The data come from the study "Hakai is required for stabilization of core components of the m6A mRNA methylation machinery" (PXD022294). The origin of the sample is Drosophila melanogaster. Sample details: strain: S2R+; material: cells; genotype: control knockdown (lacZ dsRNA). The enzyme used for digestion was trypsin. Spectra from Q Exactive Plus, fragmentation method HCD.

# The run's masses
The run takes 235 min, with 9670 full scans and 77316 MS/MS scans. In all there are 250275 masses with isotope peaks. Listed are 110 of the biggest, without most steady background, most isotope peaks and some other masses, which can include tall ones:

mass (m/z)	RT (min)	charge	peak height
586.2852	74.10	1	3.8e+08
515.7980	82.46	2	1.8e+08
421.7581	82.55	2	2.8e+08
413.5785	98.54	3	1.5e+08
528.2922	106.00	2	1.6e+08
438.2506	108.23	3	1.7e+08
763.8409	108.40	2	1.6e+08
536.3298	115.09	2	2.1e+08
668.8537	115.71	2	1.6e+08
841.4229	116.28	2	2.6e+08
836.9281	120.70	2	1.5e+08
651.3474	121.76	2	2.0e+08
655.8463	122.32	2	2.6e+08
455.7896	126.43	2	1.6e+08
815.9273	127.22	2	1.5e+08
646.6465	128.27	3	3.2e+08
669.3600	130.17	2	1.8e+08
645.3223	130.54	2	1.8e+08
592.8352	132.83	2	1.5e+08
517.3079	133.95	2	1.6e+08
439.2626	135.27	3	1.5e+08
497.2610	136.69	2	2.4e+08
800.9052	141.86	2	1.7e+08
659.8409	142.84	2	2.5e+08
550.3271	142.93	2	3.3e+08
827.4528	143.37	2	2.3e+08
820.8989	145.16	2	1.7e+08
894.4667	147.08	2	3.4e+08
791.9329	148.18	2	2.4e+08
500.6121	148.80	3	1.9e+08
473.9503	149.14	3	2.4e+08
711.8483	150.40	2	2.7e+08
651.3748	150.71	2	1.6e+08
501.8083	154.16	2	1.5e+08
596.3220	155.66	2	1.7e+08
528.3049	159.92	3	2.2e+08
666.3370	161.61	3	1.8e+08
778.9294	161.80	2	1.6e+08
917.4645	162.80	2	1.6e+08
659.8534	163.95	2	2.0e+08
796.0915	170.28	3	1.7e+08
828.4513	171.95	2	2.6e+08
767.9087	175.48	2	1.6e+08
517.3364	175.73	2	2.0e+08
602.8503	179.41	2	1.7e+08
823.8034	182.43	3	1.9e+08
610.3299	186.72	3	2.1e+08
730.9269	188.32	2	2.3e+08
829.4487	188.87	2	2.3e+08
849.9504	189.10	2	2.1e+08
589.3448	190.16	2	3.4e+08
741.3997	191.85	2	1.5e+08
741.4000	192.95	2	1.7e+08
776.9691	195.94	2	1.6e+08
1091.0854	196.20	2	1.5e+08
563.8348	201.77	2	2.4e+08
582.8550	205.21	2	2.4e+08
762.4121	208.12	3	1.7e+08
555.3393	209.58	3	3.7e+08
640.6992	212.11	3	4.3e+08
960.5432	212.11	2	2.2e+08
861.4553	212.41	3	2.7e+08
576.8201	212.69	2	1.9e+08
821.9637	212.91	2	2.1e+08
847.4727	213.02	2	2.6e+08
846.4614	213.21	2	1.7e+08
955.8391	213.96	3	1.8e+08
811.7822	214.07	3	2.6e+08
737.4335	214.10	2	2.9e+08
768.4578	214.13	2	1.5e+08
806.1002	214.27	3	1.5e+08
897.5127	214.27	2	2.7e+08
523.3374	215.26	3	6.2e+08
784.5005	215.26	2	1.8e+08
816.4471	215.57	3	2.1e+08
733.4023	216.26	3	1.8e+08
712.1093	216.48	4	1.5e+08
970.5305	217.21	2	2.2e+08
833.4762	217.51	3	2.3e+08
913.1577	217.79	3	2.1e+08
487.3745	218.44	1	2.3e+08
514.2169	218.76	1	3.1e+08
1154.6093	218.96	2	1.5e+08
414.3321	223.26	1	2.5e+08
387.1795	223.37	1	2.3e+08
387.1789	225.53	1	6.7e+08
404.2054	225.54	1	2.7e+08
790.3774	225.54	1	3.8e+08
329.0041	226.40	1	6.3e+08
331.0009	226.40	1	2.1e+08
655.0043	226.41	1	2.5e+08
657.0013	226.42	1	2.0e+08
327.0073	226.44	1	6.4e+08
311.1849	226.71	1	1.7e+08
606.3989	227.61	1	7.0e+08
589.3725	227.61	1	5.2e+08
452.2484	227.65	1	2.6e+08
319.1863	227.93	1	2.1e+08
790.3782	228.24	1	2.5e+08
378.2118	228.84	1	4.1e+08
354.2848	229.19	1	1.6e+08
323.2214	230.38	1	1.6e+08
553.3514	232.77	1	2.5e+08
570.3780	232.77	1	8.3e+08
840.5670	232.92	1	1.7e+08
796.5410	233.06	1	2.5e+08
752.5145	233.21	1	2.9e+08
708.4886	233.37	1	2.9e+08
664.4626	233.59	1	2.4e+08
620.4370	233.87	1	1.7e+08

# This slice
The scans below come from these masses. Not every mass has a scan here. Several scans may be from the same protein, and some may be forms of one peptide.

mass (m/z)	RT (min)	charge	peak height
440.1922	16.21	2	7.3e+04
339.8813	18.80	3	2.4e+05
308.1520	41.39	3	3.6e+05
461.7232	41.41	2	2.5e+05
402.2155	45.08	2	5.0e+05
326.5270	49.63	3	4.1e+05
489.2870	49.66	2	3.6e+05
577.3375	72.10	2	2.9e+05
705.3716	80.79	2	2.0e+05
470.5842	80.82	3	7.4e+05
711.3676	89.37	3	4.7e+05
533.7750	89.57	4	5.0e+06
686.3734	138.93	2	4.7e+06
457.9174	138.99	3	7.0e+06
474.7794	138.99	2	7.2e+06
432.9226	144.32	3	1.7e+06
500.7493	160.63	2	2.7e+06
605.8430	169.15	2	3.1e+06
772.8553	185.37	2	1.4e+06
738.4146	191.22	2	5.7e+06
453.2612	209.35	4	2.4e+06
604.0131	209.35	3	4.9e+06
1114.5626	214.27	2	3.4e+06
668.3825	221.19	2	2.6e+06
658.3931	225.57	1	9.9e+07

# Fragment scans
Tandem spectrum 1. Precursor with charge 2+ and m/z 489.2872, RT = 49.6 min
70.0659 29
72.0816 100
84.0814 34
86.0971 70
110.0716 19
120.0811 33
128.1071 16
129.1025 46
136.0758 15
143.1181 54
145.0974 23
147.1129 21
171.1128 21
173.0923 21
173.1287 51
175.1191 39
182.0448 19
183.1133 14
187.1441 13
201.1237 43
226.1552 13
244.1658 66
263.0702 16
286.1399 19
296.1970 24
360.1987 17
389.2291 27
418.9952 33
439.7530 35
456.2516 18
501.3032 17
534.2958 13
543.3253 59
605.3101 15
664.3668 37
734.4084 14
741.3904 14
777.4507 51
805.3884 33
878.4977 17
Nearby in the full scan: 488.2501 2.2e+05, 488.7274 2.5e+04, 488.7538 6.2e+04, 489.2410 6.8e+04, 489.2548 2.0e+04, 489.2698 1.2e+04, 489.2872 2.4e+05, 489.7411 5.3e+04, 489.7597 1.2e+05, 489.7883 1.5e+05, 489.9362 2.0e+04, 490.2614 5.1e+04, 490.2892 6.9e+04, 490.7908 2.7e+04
Sequence: VTLYKEPK 99%
Protein: Guanine nucleotide-releasing factor 2 (C3G, O77086)
Ion assignments: {"y1": 147.1129, "y2": 244.1658, "y4": 501.3032, "y5": 664.3668, "y6": 777.4507, "y6++": 389.2291, "y7": 878.4977, "y7++": 439.7530, "b2": 201.1237, "b6": 734.4084, "y1-H2O": 129.1025, "y2-H2O": 226.1552, "b2-H2O": 183.1133, "b3-H2O": 296.1970, "a2": 173.1287, "internal LYKE": 534.2958, "immonium P": 70.0659, "immonium V": 72.0816, "immonium K-NH3": 84.0814, "immonium L/I": 86.0971, "immonium Y": 136.0758}

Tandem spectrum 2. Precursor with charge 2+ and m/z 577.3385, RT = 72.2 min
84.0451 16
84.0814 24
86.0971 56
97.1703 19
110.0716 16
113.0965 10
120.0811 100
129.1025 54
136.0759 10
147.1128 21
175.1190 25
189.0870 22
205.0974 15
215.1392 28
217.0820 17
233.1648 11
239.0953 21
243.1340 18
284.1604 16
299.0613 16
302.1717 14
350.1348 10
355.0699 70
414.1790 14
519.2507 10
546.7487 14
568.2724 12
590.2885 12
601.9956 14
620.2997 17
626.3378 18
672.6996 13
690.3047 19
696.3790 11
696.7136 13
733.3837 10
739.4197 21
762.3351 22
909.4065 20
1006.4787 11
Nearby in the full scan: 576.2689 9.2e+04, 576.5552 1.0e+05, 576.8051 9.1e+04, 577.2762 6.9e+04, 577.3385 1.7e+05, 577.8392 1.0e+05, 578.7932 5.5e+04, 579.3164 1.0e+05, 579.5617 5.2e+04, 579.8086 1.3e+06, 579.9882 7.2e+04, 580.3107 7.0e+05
Sequence: STLIIHSVQR 99%
Protein: Uncharacterized protein, isoform T (10737, B7YZL3)
Ion assignments: {"y1": 175.1190, "y5": 626.3378, "y6": 739.4197, "b2": 189.0870, "b3": 302.1717, "b3-H2O": 284.1604, "immonium Q-NH3": 84.0451, "immonium L/I": 86.0971, "immonium H": 110.0716}

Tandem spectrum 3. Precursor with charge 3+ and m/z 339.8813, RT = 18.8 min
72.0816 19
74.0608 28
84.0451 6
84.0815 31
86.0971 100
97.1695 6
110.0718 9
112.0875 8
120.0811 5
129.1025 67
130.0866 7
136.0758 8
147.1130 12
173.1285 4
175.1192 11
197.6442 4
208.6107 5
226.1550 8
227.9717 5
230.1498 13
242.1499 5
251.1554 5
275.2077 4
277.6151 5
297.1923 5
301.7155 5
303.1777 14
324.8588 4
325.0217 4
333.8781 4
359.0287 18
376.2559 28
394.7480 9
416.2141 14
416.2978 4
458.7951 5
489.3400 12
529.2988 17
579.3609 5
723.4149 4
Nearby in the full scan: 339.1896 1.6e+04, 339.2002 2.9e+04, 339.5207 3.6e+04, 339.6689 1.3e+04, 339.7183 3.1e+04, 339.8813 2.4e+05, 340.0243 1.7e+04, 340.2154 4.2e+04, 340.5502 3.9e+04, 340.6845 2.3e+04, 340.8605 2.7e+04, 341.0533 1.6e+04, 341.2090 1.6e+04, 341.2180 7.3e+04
Sequence: TKADIITKK 99%
Protein: Misexpression suppressor of ras 4, isoform A (MESR4, A1ZAV3)
Ion assignments: {"y1": 147.1130, "y1++": 74.0608, "y2": 275.2077, "y3": 376.2559, "y4": 489.3400, "y5++": 301.7155, "y7++": 394.7480, "y8++": 458.7951, "b2": 230.1498, "b4": 416.2141, "b4++": 208.6107, "b5": 529.2988, "y1-H2O": 129.1025, "y1-NH3": 130.0866, "prec-H2O+++": 333.8781, "immonium K-NH3": 84.0815, "immonium L/I": 86.0971}

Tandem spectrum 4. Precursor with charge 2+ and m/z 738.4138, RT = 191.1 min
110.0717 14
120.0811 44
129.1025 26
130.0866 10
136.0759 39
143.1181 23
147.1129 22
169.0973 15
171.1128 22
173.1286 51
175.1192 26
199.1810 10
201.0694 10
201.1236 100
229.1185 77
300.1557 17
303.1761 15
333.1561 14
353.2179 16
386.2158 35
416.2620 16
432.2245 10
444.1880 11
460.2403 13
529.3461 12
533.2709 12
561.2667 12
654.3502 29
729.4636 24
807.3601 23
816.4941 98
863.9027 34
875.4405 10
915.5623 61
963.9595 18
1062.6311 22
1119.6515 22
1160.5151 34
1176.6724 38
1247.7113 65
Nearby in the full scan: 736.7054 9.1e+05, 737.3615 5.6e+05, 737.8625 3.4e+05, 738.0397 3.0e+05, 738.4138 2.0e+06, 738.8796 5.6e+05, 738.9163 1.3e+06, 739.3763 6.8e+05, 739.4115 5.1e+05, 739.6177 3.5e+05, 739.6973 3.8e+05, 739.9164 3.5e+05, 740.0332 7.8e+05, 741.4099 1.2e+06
Sequence: VEAGGFVSSLLLQR 99%
Protein: Misexpression suppressor of ras 4, isoform A (MESR4, A1ZAV3)
Ion assignments: {"y1": 175.1192, "y2": 303.1761, "y3": 416.2620, "y4": 529.3461, "y6": 729.4636, "y7": 816.4941, "y8": 915.5623, "y9": 1062.6311, "y10": 1119.6515, "y11": 1176.6724, "y12": 1247.7113, "b2": 229.1185, "b3": 300.1557, "b6": 561.2667, "a2": 201.1236, "a6": 533.2709, "internal AGGF": 333.1561, "immonium F": 120.0811}

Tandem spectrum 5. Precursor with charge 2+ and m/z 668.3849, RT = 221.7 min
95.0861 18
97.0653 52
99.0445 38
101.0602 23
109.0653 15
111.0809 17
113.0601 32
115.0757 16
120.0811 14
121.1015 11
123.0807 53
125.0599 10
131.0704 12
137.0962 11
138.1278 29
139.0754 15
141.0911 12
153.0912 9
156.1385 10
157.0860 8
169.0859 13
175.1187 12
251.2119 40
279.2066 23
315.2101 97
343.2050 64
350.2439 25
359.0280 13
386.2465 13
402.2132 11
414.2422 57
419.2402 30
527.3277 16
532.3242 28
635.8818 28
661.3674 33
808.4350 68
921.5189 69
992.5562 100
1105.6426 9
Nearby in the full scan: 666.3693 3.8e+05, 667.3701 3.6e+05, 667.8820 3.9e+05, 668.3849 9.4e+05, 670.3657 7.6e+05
Sequence: none found

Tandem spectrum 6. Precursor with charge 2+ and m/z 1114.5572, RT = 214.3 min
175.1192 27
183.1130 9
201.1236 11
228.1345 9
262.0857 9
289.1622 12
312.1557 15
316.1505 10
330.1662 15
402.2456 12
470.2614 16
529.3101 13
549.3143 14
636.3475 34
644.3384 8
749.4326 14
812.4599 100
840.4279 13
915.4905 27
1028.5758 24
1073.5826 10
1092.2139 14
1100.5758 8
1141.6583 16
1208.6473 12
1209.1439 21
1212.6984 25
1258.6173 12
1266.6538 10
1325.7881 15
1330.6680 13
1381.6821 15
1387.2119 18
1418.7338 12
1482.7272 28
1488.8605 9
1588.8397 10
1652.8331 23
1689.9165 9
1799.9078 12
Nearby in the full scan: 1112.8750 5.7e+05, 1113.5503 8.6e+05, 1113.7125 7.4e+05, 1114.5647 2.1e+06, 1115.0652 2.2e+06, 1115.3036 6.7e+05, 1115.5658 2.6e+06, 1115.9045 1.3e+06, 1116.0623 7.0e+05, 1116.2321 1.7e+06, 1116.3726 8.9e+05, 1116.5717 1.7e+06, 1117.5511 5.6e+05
Sequence: M[Oxidation]NNYNSYLALLSALDSGPIR 99%
Protein: Guanine nucleotide-releasing factor 2 (C3G, O77086)
Ion assignments: {"y1": 175.1192, "y5": 529.3101, "y6": 644.3384, "y9": 915.4905, "y10": 1028.5758, "y11": 1141.6583, "y12": 1212.6984, "y13": 1325.7881, "y16": 1689.9165, "b2": 262.0857, "internal LDS": 316.1505}
Likely interfering peptide: LSEVFGLTDEQM[Oxidation]LLSFINR, 2+, precursor 1114.57. Ions: b2 201.1236, y2 289.1622, b3 330.1662, y3 402.2456, y4 549.3143, y5 636.3475, y6 749.4326, y10 1266.6538, y11 1381.6821, y12 1482.7272, y14 1652.8331, y15 1799.9078

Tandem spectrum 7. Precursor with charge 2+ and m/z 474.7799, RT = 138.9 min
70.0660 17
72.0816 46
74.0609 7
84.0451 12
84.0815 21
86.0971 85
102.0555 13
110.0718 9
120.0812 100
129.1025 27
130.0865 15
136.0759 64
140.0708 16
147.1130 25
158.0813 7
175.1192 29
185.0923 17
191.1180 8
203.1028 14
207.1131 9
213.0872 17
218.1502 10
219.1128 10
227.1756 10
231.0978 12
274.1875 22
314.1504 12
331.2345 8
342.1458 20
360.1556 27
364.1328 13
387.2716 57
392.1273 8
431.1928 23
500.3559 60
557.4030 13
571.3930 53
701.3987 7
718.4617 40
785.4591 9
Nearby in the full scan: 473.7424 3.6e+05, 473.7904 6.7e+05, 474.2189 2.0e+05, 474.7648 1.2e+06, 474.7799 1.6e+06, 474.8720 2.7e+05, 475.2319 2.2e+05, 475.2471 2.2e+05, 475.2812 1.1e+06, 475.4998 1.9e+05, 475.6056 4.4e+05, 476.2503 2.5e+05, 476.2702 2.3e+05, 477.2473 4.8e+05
Sequence: ETFALLVR 99%
Protein: Guanine nucleotide-releasing factor 2 (C3G, O77086)
Ion assignments: {"y1": 175.1192, "y2": 274.1875, "y3": 387.2716, "y4": 500.3559, "y5": 571.3930, "y6": 718.4617, "b2": 231.0978, "b2-H2O": 213.0872, "b3-H2O": 360.1556, "b4-H2O": 431.1928, "a1": 102.0555, "a2": 203.1028, "internal FA-CO": 191.1180, "internal FA": 219.1128, "internal LL": 227.1756, "immonium V": 72.0816, "immonium T": 74.0609, "immonium E-H2O": 84.0451, "immonium L/I": 86.0971, "immonium F": 120.0812}

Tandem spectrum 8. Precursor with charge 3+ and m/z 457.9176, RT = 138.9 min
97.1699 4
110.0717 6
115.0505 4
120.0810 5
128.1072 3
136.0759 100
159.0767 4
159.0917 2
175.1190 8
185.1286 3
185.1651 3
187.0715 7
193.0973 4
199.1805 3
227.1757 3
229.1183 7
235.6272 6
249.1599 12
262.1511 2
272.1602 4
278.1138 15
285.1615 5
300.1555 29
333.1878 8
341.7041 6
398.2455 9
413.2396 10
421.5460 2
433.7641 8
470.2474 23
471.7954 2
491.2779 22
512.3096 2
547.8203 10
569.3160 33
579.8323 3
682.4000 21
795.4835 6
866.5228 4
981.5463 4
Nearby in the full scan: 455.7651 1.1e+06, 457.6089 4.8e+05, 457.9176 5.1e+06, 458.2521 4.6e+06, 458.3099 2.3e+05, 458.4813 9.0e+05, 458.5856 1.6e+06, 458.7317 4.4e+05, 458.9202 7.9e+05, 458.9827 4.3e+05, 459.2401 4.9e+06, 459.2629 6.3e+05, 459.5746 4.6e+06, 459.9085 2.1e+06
Sequence: GGYIDALIVHASR 99%
Protein: Guanine nucleotide-releasing factor 2 (C3G, O77086)
Ion assignments: {"y1": 175.1190, "y2": 262.1511, "y3": 333.1878, "y4": 470.2474, "y4++": 235.6272, "y5": 569.3160, "y5++": 285.1615, "y6": 682.4000, "y6++": 341.7041, "y7": 795.4835, "y7++": 398.2455, "y8": 866.5228, "y8++": 433.7641, "y9": 981.5463, "y9++": 491.2779, "y10++": 547.8203, "b2": 115.0505, "b3": 278.1138, "internal AS": 159.0767, "internal AL": 185.1286, "internal DA": 187.0715, "internal LI-CO": 199.1805, "internal LI": 227.1757, "internal ID": 229.1183, "internal IDA": 300.1555, "internal IDAL": 413.2396, "immonium H": 110.0717, "immonium Y": 136.0759}

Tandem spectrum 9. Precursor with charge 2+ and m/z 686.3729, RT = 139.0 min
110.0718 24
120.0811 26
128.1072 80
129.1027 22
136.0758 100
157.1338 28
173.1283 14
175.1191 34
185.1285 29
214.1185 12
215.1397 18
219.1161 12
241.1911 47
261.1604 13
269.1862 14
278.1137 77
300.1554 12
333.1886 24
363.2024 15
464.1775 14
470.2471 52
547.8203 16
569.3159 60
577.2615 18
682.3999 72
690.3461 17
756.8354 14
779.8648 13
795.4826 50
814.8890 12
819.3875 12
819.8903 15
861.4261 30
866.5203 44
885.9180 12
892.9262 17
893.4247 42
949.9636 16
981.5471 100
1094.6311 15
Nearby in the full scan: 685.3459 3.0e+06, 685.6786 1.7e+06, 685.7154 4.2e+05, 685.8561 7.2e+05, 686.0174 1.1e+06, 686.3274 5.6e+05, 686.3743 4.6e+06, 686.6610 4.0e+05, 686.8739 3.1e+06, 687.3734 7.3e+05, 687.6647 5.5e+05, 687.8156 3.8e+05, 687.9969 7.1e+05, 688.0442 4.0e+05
The same neutral mass as scan 8, at another charge and at about the same time. The peaks in common include scan 8's y3, y4, y5, y6, y7, y8, y9 and y10++.
Sequence: GGYIDALIVHASR 99%
Protein: Guanine nucleotide-releasing factor 2 (C3G, O77086)
Ion assignments: {"y1": 175.1191, "y3": 333.1886, "y4": 470.2471, "y5": 569.3159, "y6": 682.3999, "y7": 795.4826, "y8": 866.5203, "y9": 981.5471, "y10": 1094.6311, "y10++": 547.8203, "b3": 278.1137, "b6": 577.2615, "b7": 690.3461, "internal AL-CO": 157.1338, "internal AL": 185.1285, "internal IDA": 300.1554, "immonium H": 110.0718, "immonium Y": 136.0758}

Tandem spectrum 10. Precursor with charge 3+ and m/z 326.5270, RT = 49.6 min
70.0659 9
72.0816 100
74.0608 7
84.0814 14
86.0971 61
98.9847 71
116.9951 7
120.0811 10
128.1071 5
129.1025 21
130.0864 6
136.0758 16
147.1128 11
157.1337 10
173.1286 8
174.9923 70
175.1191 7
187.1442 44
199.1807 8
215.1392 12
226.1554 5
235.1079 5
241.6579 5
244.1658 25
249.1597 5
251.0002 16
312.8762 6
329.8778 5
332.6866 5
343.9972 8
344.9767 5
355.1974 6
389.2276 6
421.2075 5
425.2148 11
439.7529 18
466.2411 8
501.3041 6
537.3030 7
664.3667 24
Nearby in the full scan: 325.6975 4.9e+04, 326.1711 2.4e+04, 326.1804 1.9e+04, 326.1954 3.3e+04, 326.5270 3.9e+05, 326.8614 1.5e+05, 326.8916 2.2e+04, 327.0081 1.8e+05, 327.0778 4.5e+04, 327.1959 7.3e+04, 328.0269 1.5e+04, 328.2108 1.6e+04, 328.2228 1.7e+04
The same neutral mass as scan 1, in a different charge state and at about the same time. The peaks in common include that scan's y1, y2, y4, y5, y6++ and y7++.
Sequence: VTLYKEPK 99%
Protein: Guanine nucleotide-releasing factor 2 (C3G, O77086)
Ion assignments: {"y1": 147.1128, "y1++": 74.0608, "y2": 244.1658, "y4": 501.3041, "y5": 664.3667, "y5++": 332.6866, "y6++": 389.2276, "y7++": 439.7529, "y1-H2O": 129.1025, "y1-NH3": 130.0864, "y2-H2O": 226.1554, "y3-H2O": 355.1974, "a2": 173.1286, "internal TL-CO": 187.1442, "internal TL": 215.1392, "internal YKE": 421.2075, "immonium P": 70.0659, "immonium V": 72.0816, "immonium K-NH3": 84.0814, "immonium L/I": 86.0971, "immonium Y": 136.0758}

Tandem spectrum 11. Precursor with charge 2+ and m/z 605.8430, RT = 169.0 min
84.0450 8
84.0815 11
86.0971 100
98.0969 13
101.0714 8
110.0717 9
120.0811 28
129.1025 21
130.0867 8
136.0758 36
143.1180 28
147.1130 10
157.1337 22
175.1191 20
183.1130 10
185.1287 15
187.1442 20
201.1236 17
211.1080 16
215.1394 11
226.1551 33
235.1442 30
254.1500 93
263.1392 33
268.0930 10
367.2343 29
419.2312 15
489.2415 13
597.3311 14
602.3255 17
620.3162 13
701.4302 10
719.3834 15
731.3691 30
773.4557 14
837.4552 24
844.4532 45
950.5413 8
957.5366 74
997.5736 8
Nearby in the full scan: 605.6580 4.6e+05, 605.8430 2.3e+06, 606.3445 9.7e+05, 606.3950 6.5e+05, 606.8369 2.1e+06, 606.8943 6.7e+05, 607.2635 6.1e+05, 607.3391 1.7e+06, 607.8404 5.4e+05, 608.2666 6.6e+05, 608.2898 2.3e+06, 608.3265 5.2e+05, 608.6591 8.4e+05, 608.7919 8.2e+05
Sequence: none found

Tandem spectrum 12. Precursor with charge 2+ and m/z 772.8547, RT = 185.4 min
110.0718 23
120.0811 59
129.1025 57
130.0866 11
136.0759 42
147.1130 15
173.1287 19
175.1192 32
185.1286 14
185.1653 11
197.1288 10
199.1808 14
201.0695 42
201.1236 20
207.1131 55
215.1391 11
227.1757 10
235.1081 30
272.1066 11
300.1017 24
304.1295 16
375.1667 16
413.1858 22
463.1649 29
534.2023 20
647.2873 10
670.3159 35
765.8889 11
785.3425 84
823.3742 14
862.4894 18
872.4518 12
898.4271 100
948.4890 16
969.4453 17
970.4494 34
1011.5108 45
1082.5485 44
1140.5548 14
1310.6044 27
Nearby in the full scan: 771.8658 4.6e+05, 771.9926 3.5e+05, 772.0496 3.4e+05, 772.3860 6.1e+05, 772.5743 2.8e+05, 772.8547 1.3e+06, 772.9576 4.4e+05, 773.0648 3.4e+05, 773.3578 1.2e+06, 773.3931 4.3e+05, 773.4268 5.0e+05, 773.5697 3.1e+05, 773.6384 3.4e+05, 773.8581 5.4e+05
Sequence: SFC[Nethylmaleimide]ALIDSSSSFR 99%
Protein: Guanine nucleotide-releasing factor 2 (C3G, O77086)
Ion assignments: {"y1": 175.1192, "y6": 670.3159, "y7": 785.3425, "y8": 898.4271, "y9": 1011.5108, "y10": 1082.5485, "y11": 1310.6044, "b2": 235.1081, "b3": 463.1649, "b4": 534.2023, "b5": 647.2873, "a2": 207.1131, "internal AL": 185.1286, "internal LI-CO": 199.1808, "internal LI": 227.1757, "internal C[Nethylmaleimide]A-CO": 272.1066, "internal C[Nethylmaleimide]A": 300.1017, "internal C[Nethylmaleimide]AL": 413.1858, "immonium F": 120.0811}

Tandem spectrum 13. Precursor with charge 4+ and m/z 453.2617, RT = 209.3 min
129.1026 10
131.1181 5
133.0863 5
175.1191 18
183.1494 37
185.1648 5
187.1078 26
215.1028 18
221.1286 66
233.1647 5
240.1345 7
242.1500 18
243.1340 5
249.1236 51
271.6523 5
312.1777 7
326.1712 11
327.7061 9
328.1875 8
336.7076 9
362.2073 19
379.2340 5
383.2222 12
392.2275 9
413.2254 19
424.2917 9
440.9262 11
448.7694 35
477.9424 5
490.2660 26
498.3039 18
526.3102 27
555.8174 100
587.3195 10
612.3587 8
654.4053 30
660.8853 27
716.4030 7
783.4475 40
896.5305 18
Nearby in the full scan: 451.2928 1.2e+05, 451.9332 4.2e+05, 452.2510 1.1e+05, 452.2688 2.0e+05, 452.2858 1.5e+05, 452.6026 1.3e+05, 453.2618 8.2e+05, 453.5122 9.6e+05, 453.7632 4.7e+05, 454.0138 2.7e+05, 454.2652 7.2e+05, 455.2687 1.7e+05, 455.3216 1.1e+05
Sequence: TFIQPIDVIEKLTHR 99%
Protein: Guanine nucleotide-releasing factor 2 (C3G, O77086)
Ion assignments: {"y1": 175.1191, "y2": 312.1777, "y3": 413.2254, "y4": 526.3102, "y5": 654.4053, "y5++": 327.7061, "y6": 783.4475, "y6++": 392.2275, "y7": 896.5305, "y7++": 448.7694, "y8++": 498.3039, "y9++": 555.8174, "y10++": 612.3587, "y11++": 660.8853, "y11+++": 440.9262, "b2": 249.1236, "b3": 362.2073, "b4": 490.2660, "b5": 587.3195, "y6-H2O++": 383.2222, "y12-NH3++": 716.4030, "a2": 221.1286, "internal DV-CO": 187.1078, "internal DV": 215.1028, "internal IQ": 242.1500, "internal IE": 243.1340, "internal PID": 326.1712, "internal IDV": 328.1875}

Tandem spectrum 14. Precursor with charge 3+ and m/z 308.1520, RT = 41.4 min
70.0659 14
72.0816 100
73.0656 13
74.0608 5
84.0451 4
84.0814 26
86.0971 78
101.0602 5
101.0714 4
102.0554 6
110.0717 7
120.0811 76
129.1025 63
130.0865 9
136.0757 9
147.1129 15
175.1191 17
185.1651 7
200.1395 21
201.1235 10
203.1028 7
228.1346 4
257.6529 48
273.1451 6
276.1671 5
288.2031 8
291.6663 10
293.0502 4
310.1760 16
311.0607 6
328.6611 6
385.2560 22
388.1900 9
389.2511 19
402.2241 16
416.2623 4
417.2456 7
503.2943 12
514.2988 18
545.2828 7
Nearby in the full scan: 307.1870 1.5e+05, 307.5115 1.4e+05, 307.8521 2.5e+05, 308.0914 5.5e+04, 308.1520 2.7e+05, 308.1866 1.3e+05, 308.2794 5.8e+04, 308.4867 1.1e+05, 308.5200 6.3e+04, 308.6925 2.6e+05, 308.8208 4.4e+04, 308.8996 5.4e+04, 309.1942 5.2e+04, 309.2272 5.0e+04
Sequence: FTEHFNK 85%
Protein: Guanine nucleotide-releasing factor 2 (C3G, O77086)
Ion assignments: {"y1": 147.1129, "y1++": 74.0608, "y4": 545.2828, "y4++": 273.1451, "y6++": 388.1900, "y1-H2O": 129.1025, "y1-NH3": 130.0865, "y5-H2O++": 328.6611, "immonium E-H2O": 84.0451, "immonium K-NH3": 84.0814, "immonium E": 102.0554, "immonium H": 110.0717, "immonium F": 120.0811}

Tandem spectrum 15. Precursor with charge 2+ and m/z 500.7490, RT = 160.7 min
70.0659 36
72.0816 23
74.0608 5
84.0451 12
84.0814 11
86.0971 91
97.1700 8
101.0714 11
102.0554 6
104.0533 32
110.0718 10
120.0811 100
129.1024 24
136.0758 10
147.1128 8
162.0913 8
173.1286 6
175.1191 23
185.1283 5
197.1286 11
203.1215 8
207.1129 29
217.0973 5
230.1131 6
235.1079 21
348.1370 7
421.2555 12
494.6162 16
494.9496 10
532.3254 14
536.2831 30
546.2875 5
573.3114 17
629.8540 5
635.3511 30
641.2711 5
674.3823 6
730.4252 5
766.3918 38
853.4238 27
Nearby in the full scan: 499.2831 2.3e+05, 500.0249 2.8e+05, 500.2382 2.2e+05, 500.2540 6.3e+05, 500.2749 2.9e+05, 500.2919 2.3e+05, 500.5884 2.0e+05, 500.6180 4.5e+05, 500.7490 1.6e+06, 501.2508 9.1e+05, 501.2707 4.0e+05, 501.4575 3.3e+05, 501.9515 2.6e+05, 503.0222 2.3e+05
Sequence: FSMVDFVR 99%
Protein: Misexpression suppressor of ras 4, isoform A (MESR4, A1ZAV3)
Ion assignments: {"y1": 175.1191, "y3": 421.2555, "y4": 536.2831, "y5": 635.3511, "y6": 766.3918, "y7": 853.4238, "b2": 235.1079, "b2-H2O": 217.0973, "b3-H2O": 348.1370, "a2": 207.1129, "immonium V": 72.0816, "immonium M": 104.0533, "immonium F": 120.0811}

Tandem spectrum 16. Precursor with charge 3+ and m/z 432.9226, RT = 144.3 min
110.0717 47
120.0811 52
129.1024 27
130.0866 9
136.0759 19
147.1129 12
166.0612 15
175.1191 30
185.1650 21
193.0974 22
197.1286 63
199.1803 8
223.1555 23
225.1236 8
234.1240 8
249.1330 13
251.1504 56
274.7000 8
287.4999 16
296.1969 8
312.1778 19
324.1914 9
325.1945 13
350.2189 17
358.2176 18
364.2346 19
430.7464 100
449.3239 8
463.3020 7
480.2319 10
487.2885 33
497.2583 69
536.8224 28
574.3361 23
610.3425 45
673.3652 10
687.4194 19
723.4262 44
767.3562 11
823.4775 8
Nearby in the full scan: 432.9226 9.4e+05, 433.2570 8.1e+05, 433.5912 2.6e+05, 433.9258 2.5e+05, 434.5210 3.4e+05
Sequence: [Gln->pyro-Glu]-QLVIHLIGQHR 99%
Protein: Misexpression suppressor of ras 4, isoform A (MESR4, A1ZAV3)
Ion assignments: {"y1": 175.1191, "y2": 312.1778, "y4": 497.2583, "y4++": 249.1330, "y5": 610.3425, "y6": 723.4262, "y7++": 430.7464, "y8++": 487.2885, "y8+++": 325.1945, "y9++": 536.8224, "y9+++": 358.2176, "b2": 225.1236, "b3": 324.1914, "b5": 574.3361, "b6": 687.4194, "y4-NH3": 480.2319, "a2": 197.1286, "a3": 296.1969, "internal IH-CO": 223.1555, "internal IH": 251.1504, "internal VIH": 350.2189, "internal IHL": 364.2346, "internal LVIH": 463.3020, "immonium H": 110.0717}

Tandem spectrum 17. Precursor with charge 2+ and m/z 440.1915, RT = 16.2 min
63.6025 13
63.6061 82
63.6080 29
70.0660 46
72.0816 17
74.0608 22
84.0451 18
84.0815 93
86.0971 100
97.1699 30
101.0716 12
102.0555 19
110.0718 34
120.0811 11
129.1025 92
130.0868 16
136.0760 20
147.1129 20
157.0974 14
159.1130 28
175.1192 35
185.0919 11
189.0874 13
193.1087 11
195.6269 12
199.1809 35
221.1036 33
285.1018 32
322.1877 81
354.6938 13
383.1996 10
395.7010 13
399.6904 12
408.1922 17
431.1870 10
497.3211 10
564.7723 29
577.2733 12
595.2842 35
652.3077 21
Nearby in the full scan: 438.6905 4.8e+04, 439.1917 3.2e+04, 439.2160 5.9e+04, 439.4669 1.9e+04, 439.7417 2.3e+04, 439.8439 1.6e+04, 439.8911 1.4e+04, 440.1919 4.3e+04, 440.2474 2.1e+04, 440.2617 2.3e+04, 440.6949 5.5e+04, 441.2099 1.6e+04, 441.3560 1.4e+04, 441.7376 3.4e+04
Sequence: M[Oxidation]HTGDFR 35%
Protein: Misexpression suppressor of ras 4, isoform A (MESR4, A1ZAV3), if the peptide is right
Ion assignments: {"y1": 175.1192, "y2": 322.1877, "y5": 595.2842, "b2": 285.1018, "y5-H2O": 577.2733, "b2-CH4SO": 221.1036, "prec-CH4SO++": 408.1922, "prec-H2O++": 431.1870, "immonium T": 74.0608, "immonium H": 110.0718, "immonium F": 120.0811}

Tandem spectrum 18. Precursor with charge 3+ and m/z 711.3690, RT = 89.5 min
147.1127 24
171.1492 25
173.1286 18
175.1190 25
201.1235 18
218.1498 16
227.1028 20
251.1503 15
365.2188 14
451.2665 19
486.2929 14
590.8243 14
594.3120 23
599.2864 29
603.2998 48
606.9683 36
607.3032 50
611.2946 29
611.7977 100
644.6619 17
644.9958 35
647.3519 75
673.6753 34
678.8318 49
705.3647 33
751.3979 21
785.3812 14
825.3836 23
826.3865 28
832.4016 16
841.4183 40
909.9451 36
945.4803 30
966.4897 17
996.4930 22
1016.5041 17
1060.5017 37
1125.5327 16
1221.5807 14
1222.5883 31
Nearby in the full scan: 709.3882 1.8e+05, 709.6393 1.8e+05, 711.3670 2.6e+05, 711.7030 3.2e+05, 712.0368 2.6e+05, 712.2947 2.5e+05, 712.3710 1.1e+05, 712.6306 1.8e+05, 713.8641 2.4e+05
Sequence: LSLHLENKHDIDQSHFAK 99%
Protein: Misexpression suppressor of ras 4, isoform A (MESR4, A1ZAV3)
Ion assignments: {"y1": 147.1127, "y2": 218.1498, "y3": 365.2188, "y7": 832.4016, "y8": 945.4803, "y9": 1060.5017, "y10++": 599.2864, "y14++": 841.4183, "y15++": 909.9451, "y15+++": 606.9683, "y16++": 966.4897, "y16+++": 644.6619, "y17+++": 673.6753, "b2": 201.1235, "b4": 451.2665, "b10++": 594.3120, "a2": 173.1286, "prec-H2O+++": 705.3647, "y15+++ 13C": 607.3032, "y16+++ 13C": 644.9958}

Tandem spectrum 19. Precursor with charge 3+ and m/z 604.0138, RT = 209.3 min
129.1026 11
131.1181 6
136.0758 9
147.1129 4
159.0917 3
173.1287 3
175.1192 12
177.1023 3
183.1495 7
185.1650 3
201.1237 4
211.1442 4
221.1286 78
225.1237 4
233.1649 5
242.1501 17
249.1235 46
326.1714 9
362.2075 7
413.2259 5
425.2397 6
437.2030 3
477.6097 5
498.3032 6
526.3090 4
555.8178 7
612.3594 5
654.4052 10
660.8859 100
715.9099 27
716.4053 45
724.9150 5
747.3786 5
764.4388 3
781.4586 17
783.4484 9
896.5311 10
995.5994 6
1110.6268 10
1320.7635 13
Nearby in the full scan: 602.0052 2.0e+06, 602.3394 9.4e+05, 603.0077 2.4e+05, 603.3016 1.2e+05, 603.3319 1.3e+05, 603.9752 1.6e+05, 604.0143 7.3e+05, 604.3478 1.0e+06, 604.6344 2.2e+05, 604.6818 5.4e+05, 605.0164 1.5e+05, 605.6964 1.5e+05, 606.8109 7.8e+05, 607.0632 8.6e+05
Same neutral mass as scan 13, in a different charge state and at about the same time. Shared peaks include scan 13's y4, y5, y6, y7, y8++, y9++, y10++ and y11++.
Sequence: TFIQPIDVIEKLTHR 99%
Protein: Guanine nucleotide-releasing factor 2 (C3G, O77086)
Ion assignments: {"y1": 175.1192, "y3": 413.2259, "y4": 526.3090, "y5": 654.4052, "y6": 783.4484, "y7": 896.5311, "y8": 995.5994, "y8++": 498.3032, "y9": 1110.6268, "y9++": 555.8178, "y10++": 612.3594, "y11": 1320.7635, "y11++": 660.8859, "y12++": 724.9150, "y13++": 781.4586, "b2": 249.1235, "b3": 362.2075, "y12-H2O++": 715.9099, "y12-NH3++": 716.4053, "a2": 221.1286, "internal PI-CO": 183.1495, "internal PI": 211.1442, "internal IQ": 242.1501, "internal PID": 326.1714, "internal PIDV": 425.2397}

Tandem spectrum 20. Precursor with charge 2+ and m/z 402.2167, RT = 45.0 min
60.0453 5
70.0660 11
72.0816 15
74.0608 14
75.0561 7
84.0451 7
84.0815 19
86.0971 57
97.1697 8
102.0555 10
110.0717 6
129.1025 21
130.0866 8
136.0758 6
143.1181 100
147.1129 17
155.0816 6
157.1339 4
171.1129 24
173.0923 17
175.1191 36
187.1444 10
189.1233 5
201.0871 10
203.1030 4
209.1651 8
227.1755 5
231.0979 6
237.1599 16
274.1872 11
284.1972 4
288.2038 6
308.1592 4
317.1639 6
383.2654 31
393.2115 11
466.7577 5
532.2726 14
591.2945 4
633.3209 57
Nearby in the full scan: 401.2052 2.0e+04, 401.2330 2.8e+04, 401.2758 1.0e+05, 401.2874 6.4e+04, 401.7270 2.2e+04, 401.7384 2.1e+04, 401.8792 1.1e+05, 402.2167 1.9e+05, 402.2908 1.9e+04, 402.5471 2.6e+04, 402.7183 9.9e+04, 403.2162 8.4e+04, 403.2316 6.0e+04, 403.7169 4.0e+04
Sequence: GITEEVR 35%
Protein: Guanine nucleotide-releasing factor 2 (C3G, O77086), if the peptide is right
Ion assignments: {"y1": 175.1191, "y2": 274.1872, "y4": 532.2726, "y5": 633.3209, "y5++": 317.1639, "b2": 171.1129, "y5-H2O++": 308.1592, "a2": 143.1181, "prec-H2O++": 393.2115, "internal TE-CO": 203.1030, "internal TE": 231.0979, "immonium V": 72.0816, "immonium T": 74.0608, "immonium E-H2O": 84.0451, "immonium L/I": 86.0971, "immonium E": 102.0555}

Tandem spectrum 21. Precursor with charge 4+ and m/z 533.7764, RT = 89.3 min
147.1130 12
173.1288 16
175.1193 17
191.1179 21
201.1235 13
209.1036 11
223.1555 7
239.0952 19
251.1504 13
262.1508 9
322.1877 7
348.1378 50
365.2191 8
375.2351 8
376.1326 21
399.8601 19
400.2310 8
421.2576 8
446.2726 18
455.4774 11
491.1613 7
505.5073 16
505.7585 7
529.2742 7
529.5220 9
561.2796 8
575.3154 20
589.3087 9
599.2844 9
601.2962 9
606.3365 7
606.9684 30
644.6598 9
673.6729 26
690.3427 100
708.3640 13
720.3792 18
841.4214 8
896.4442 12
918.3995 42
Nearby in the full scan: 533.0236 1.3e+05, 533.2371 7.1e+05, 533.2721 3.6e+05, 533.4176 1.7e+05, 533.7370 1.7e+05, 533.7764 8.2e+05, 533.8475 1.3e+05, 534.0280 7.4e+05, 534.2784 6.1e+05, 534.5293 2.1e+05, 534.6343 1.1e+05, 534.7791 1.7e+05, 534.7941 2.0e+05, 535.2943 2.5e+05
Same neutral mass as scan 18, in a different charge state and at about the same time. Shared peaks include scan 18's b2, y1, y3, y10++, y14++, y15+++, y16+++ and y17+++.
Sequence: LSLHLENKHDIDQSHFAK 99%
Protein: Misexpression suppressor of ras 4, isoform A (MESR4, A1ZAV3)
Ion assignments: {"y1": 147.1130, "y3": 365.2191, "y5": 589.3087, "y10++": 599.2844, "y10+++": 399.8601, "y14++": 841.4214, "y14+++": 561.2796, "y15+++": 606.9684, "y15++++": 455.4774, "y16+++": 644.6598, "y17+++": 673.6729, "y17++++": 505.5073, "b2": 201.1235, "b12++": 708.3640, "a2": 173.1288, "prec-H2O++++": 529.2742, "prec-NH3++++": 529.5220, "y17++++ 13C": 505.7585}

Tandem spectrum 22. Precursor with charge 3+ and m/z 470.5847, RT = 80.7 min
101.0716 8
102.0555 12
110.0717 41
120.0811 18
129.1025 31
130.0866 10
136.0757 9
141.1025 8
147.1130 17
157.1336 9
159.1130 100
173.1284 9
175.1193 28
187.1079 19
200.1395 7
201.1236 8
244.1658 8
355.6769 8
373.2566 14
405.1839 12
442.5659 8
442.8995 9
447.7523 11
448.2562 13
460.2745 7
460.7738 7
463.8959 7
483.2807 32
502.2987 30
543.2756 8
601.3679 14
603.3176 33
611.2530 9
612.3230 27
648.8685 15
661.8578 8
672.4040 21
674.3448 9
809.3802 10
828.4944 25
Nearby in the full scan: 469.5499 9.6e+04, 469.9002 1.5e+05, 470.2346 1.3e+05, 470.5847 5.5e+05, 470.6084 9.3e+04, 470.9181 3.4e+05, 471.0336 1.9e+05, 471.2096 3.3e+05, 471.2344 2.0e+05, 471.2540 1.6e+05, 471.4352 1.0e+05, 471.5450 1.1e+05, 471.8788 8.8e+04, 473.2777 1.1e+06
Sequence: SVEEHGVAVEVVR 99%
Protein: Uncharacterized protein, isoform T (10737, B7YZL3)
Ion assignments: {"y1": 175.1193, "y3": 373.2566, "y4": 502.2987, "y5": 601.3679, "y6": 672.4040, "y8": 828.4944, "y9++": 483.2807, "y11++": 612.3230, "y12++": 661.8578, "b2": 187.1079, "b8": 809.3802, "y11-H2O++": 603.3176, "a2": 159.1130, "immonium E": 102.0555, "immonium H": 110.0717}

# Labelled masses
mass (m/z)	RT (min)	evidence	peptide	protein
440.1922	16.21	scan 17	M[Oxidation]HTGDFR (only a guess)	MESR4, if the peptide is right
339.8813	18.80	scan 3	TKADIITKK	MESR4
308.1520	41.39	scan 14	FTEHFNK	C3G
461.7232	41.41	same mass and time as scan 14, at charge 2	FTEHFNK	C3G
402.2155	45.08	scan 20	GITEEVR (only a guess)	C3G, if the peptide is right
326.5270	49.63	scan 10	VTLYKEPK	C3G
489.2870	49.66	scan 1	VTLYKEPK	C3G
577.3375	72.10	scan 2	STLIIHSVQR	Uncharacterized protein, isoform T (B7YZL3)
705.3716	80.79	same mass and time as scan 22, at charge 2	SVEEHGVAVEVVR	Uncharacterized protein, isoform T (B7YZL3)
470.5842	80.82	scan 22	SVEEHGVAVEVVR	Uncharacterized protein, isoform T (B7YZL3)
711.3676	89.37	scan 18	LSLHLENKHDIDQSHFAK	MESR4
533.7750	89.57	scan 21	LSLHLENKHDIDQSHFAK	MESR4
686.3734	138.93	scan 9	GGYIDALIVHASR	C3G
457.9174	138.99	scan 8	GGYIDALIVHASR	C3G
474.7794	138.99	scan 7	ETFALLVR	C3G
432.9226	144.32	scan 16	[Gln->pyro-Glu]-QLVIHLIGQHR	MESR4
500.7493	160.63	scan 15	FSMVDFVR	MESR4
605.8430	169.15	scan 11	unknown	-
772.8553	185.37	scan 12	SFC[Nethylmaleimide]ALIDSSSSFR	C3G
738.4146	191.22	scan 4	VEAGGFVSSLLLQR	MESR4
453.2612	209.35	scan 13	TFIQPIDVIEKLTHR	C3G
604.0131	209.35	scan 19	TFIQPIDVIEKLTHR	C3G
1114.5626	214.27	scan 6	M[Oxidation]NNYNSYLALLSALDSGPIR	C3G
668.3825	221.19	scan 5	unknown	-
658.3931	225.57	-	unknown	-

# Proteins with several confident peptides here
- Scans 1, 6, 7, 8, 9, 10, 12, 13, 14 and 19: 7 peptides of Guanine nucleotide-releasing factor 2 (C3G, O77086). These scans cover residues 1176-1188, 1207-1221, 1239-1246, 1291-1298, 1381-1387, 1422-1441 and 1455-1467 of its 1571 residues. Scan 20 may belong here too.
- Scans 2 and 22: 2 peptides of Uncharacterized protein, isoform T (10737, B7YZL3). These scans cover residues 201-213 and 569-578 of its 955 residues.
- Scans 3, 4, 15, 16, 18 and 21: 5 peptides of Misexpression suppressor of ras 4, isoform A (MESR4, A1ZAV3). These scans cover residues 519-532, 635-652, 873-881, 1032-1039 and 1064-1074 of its 2171 residues. Scan 17 may belong here too.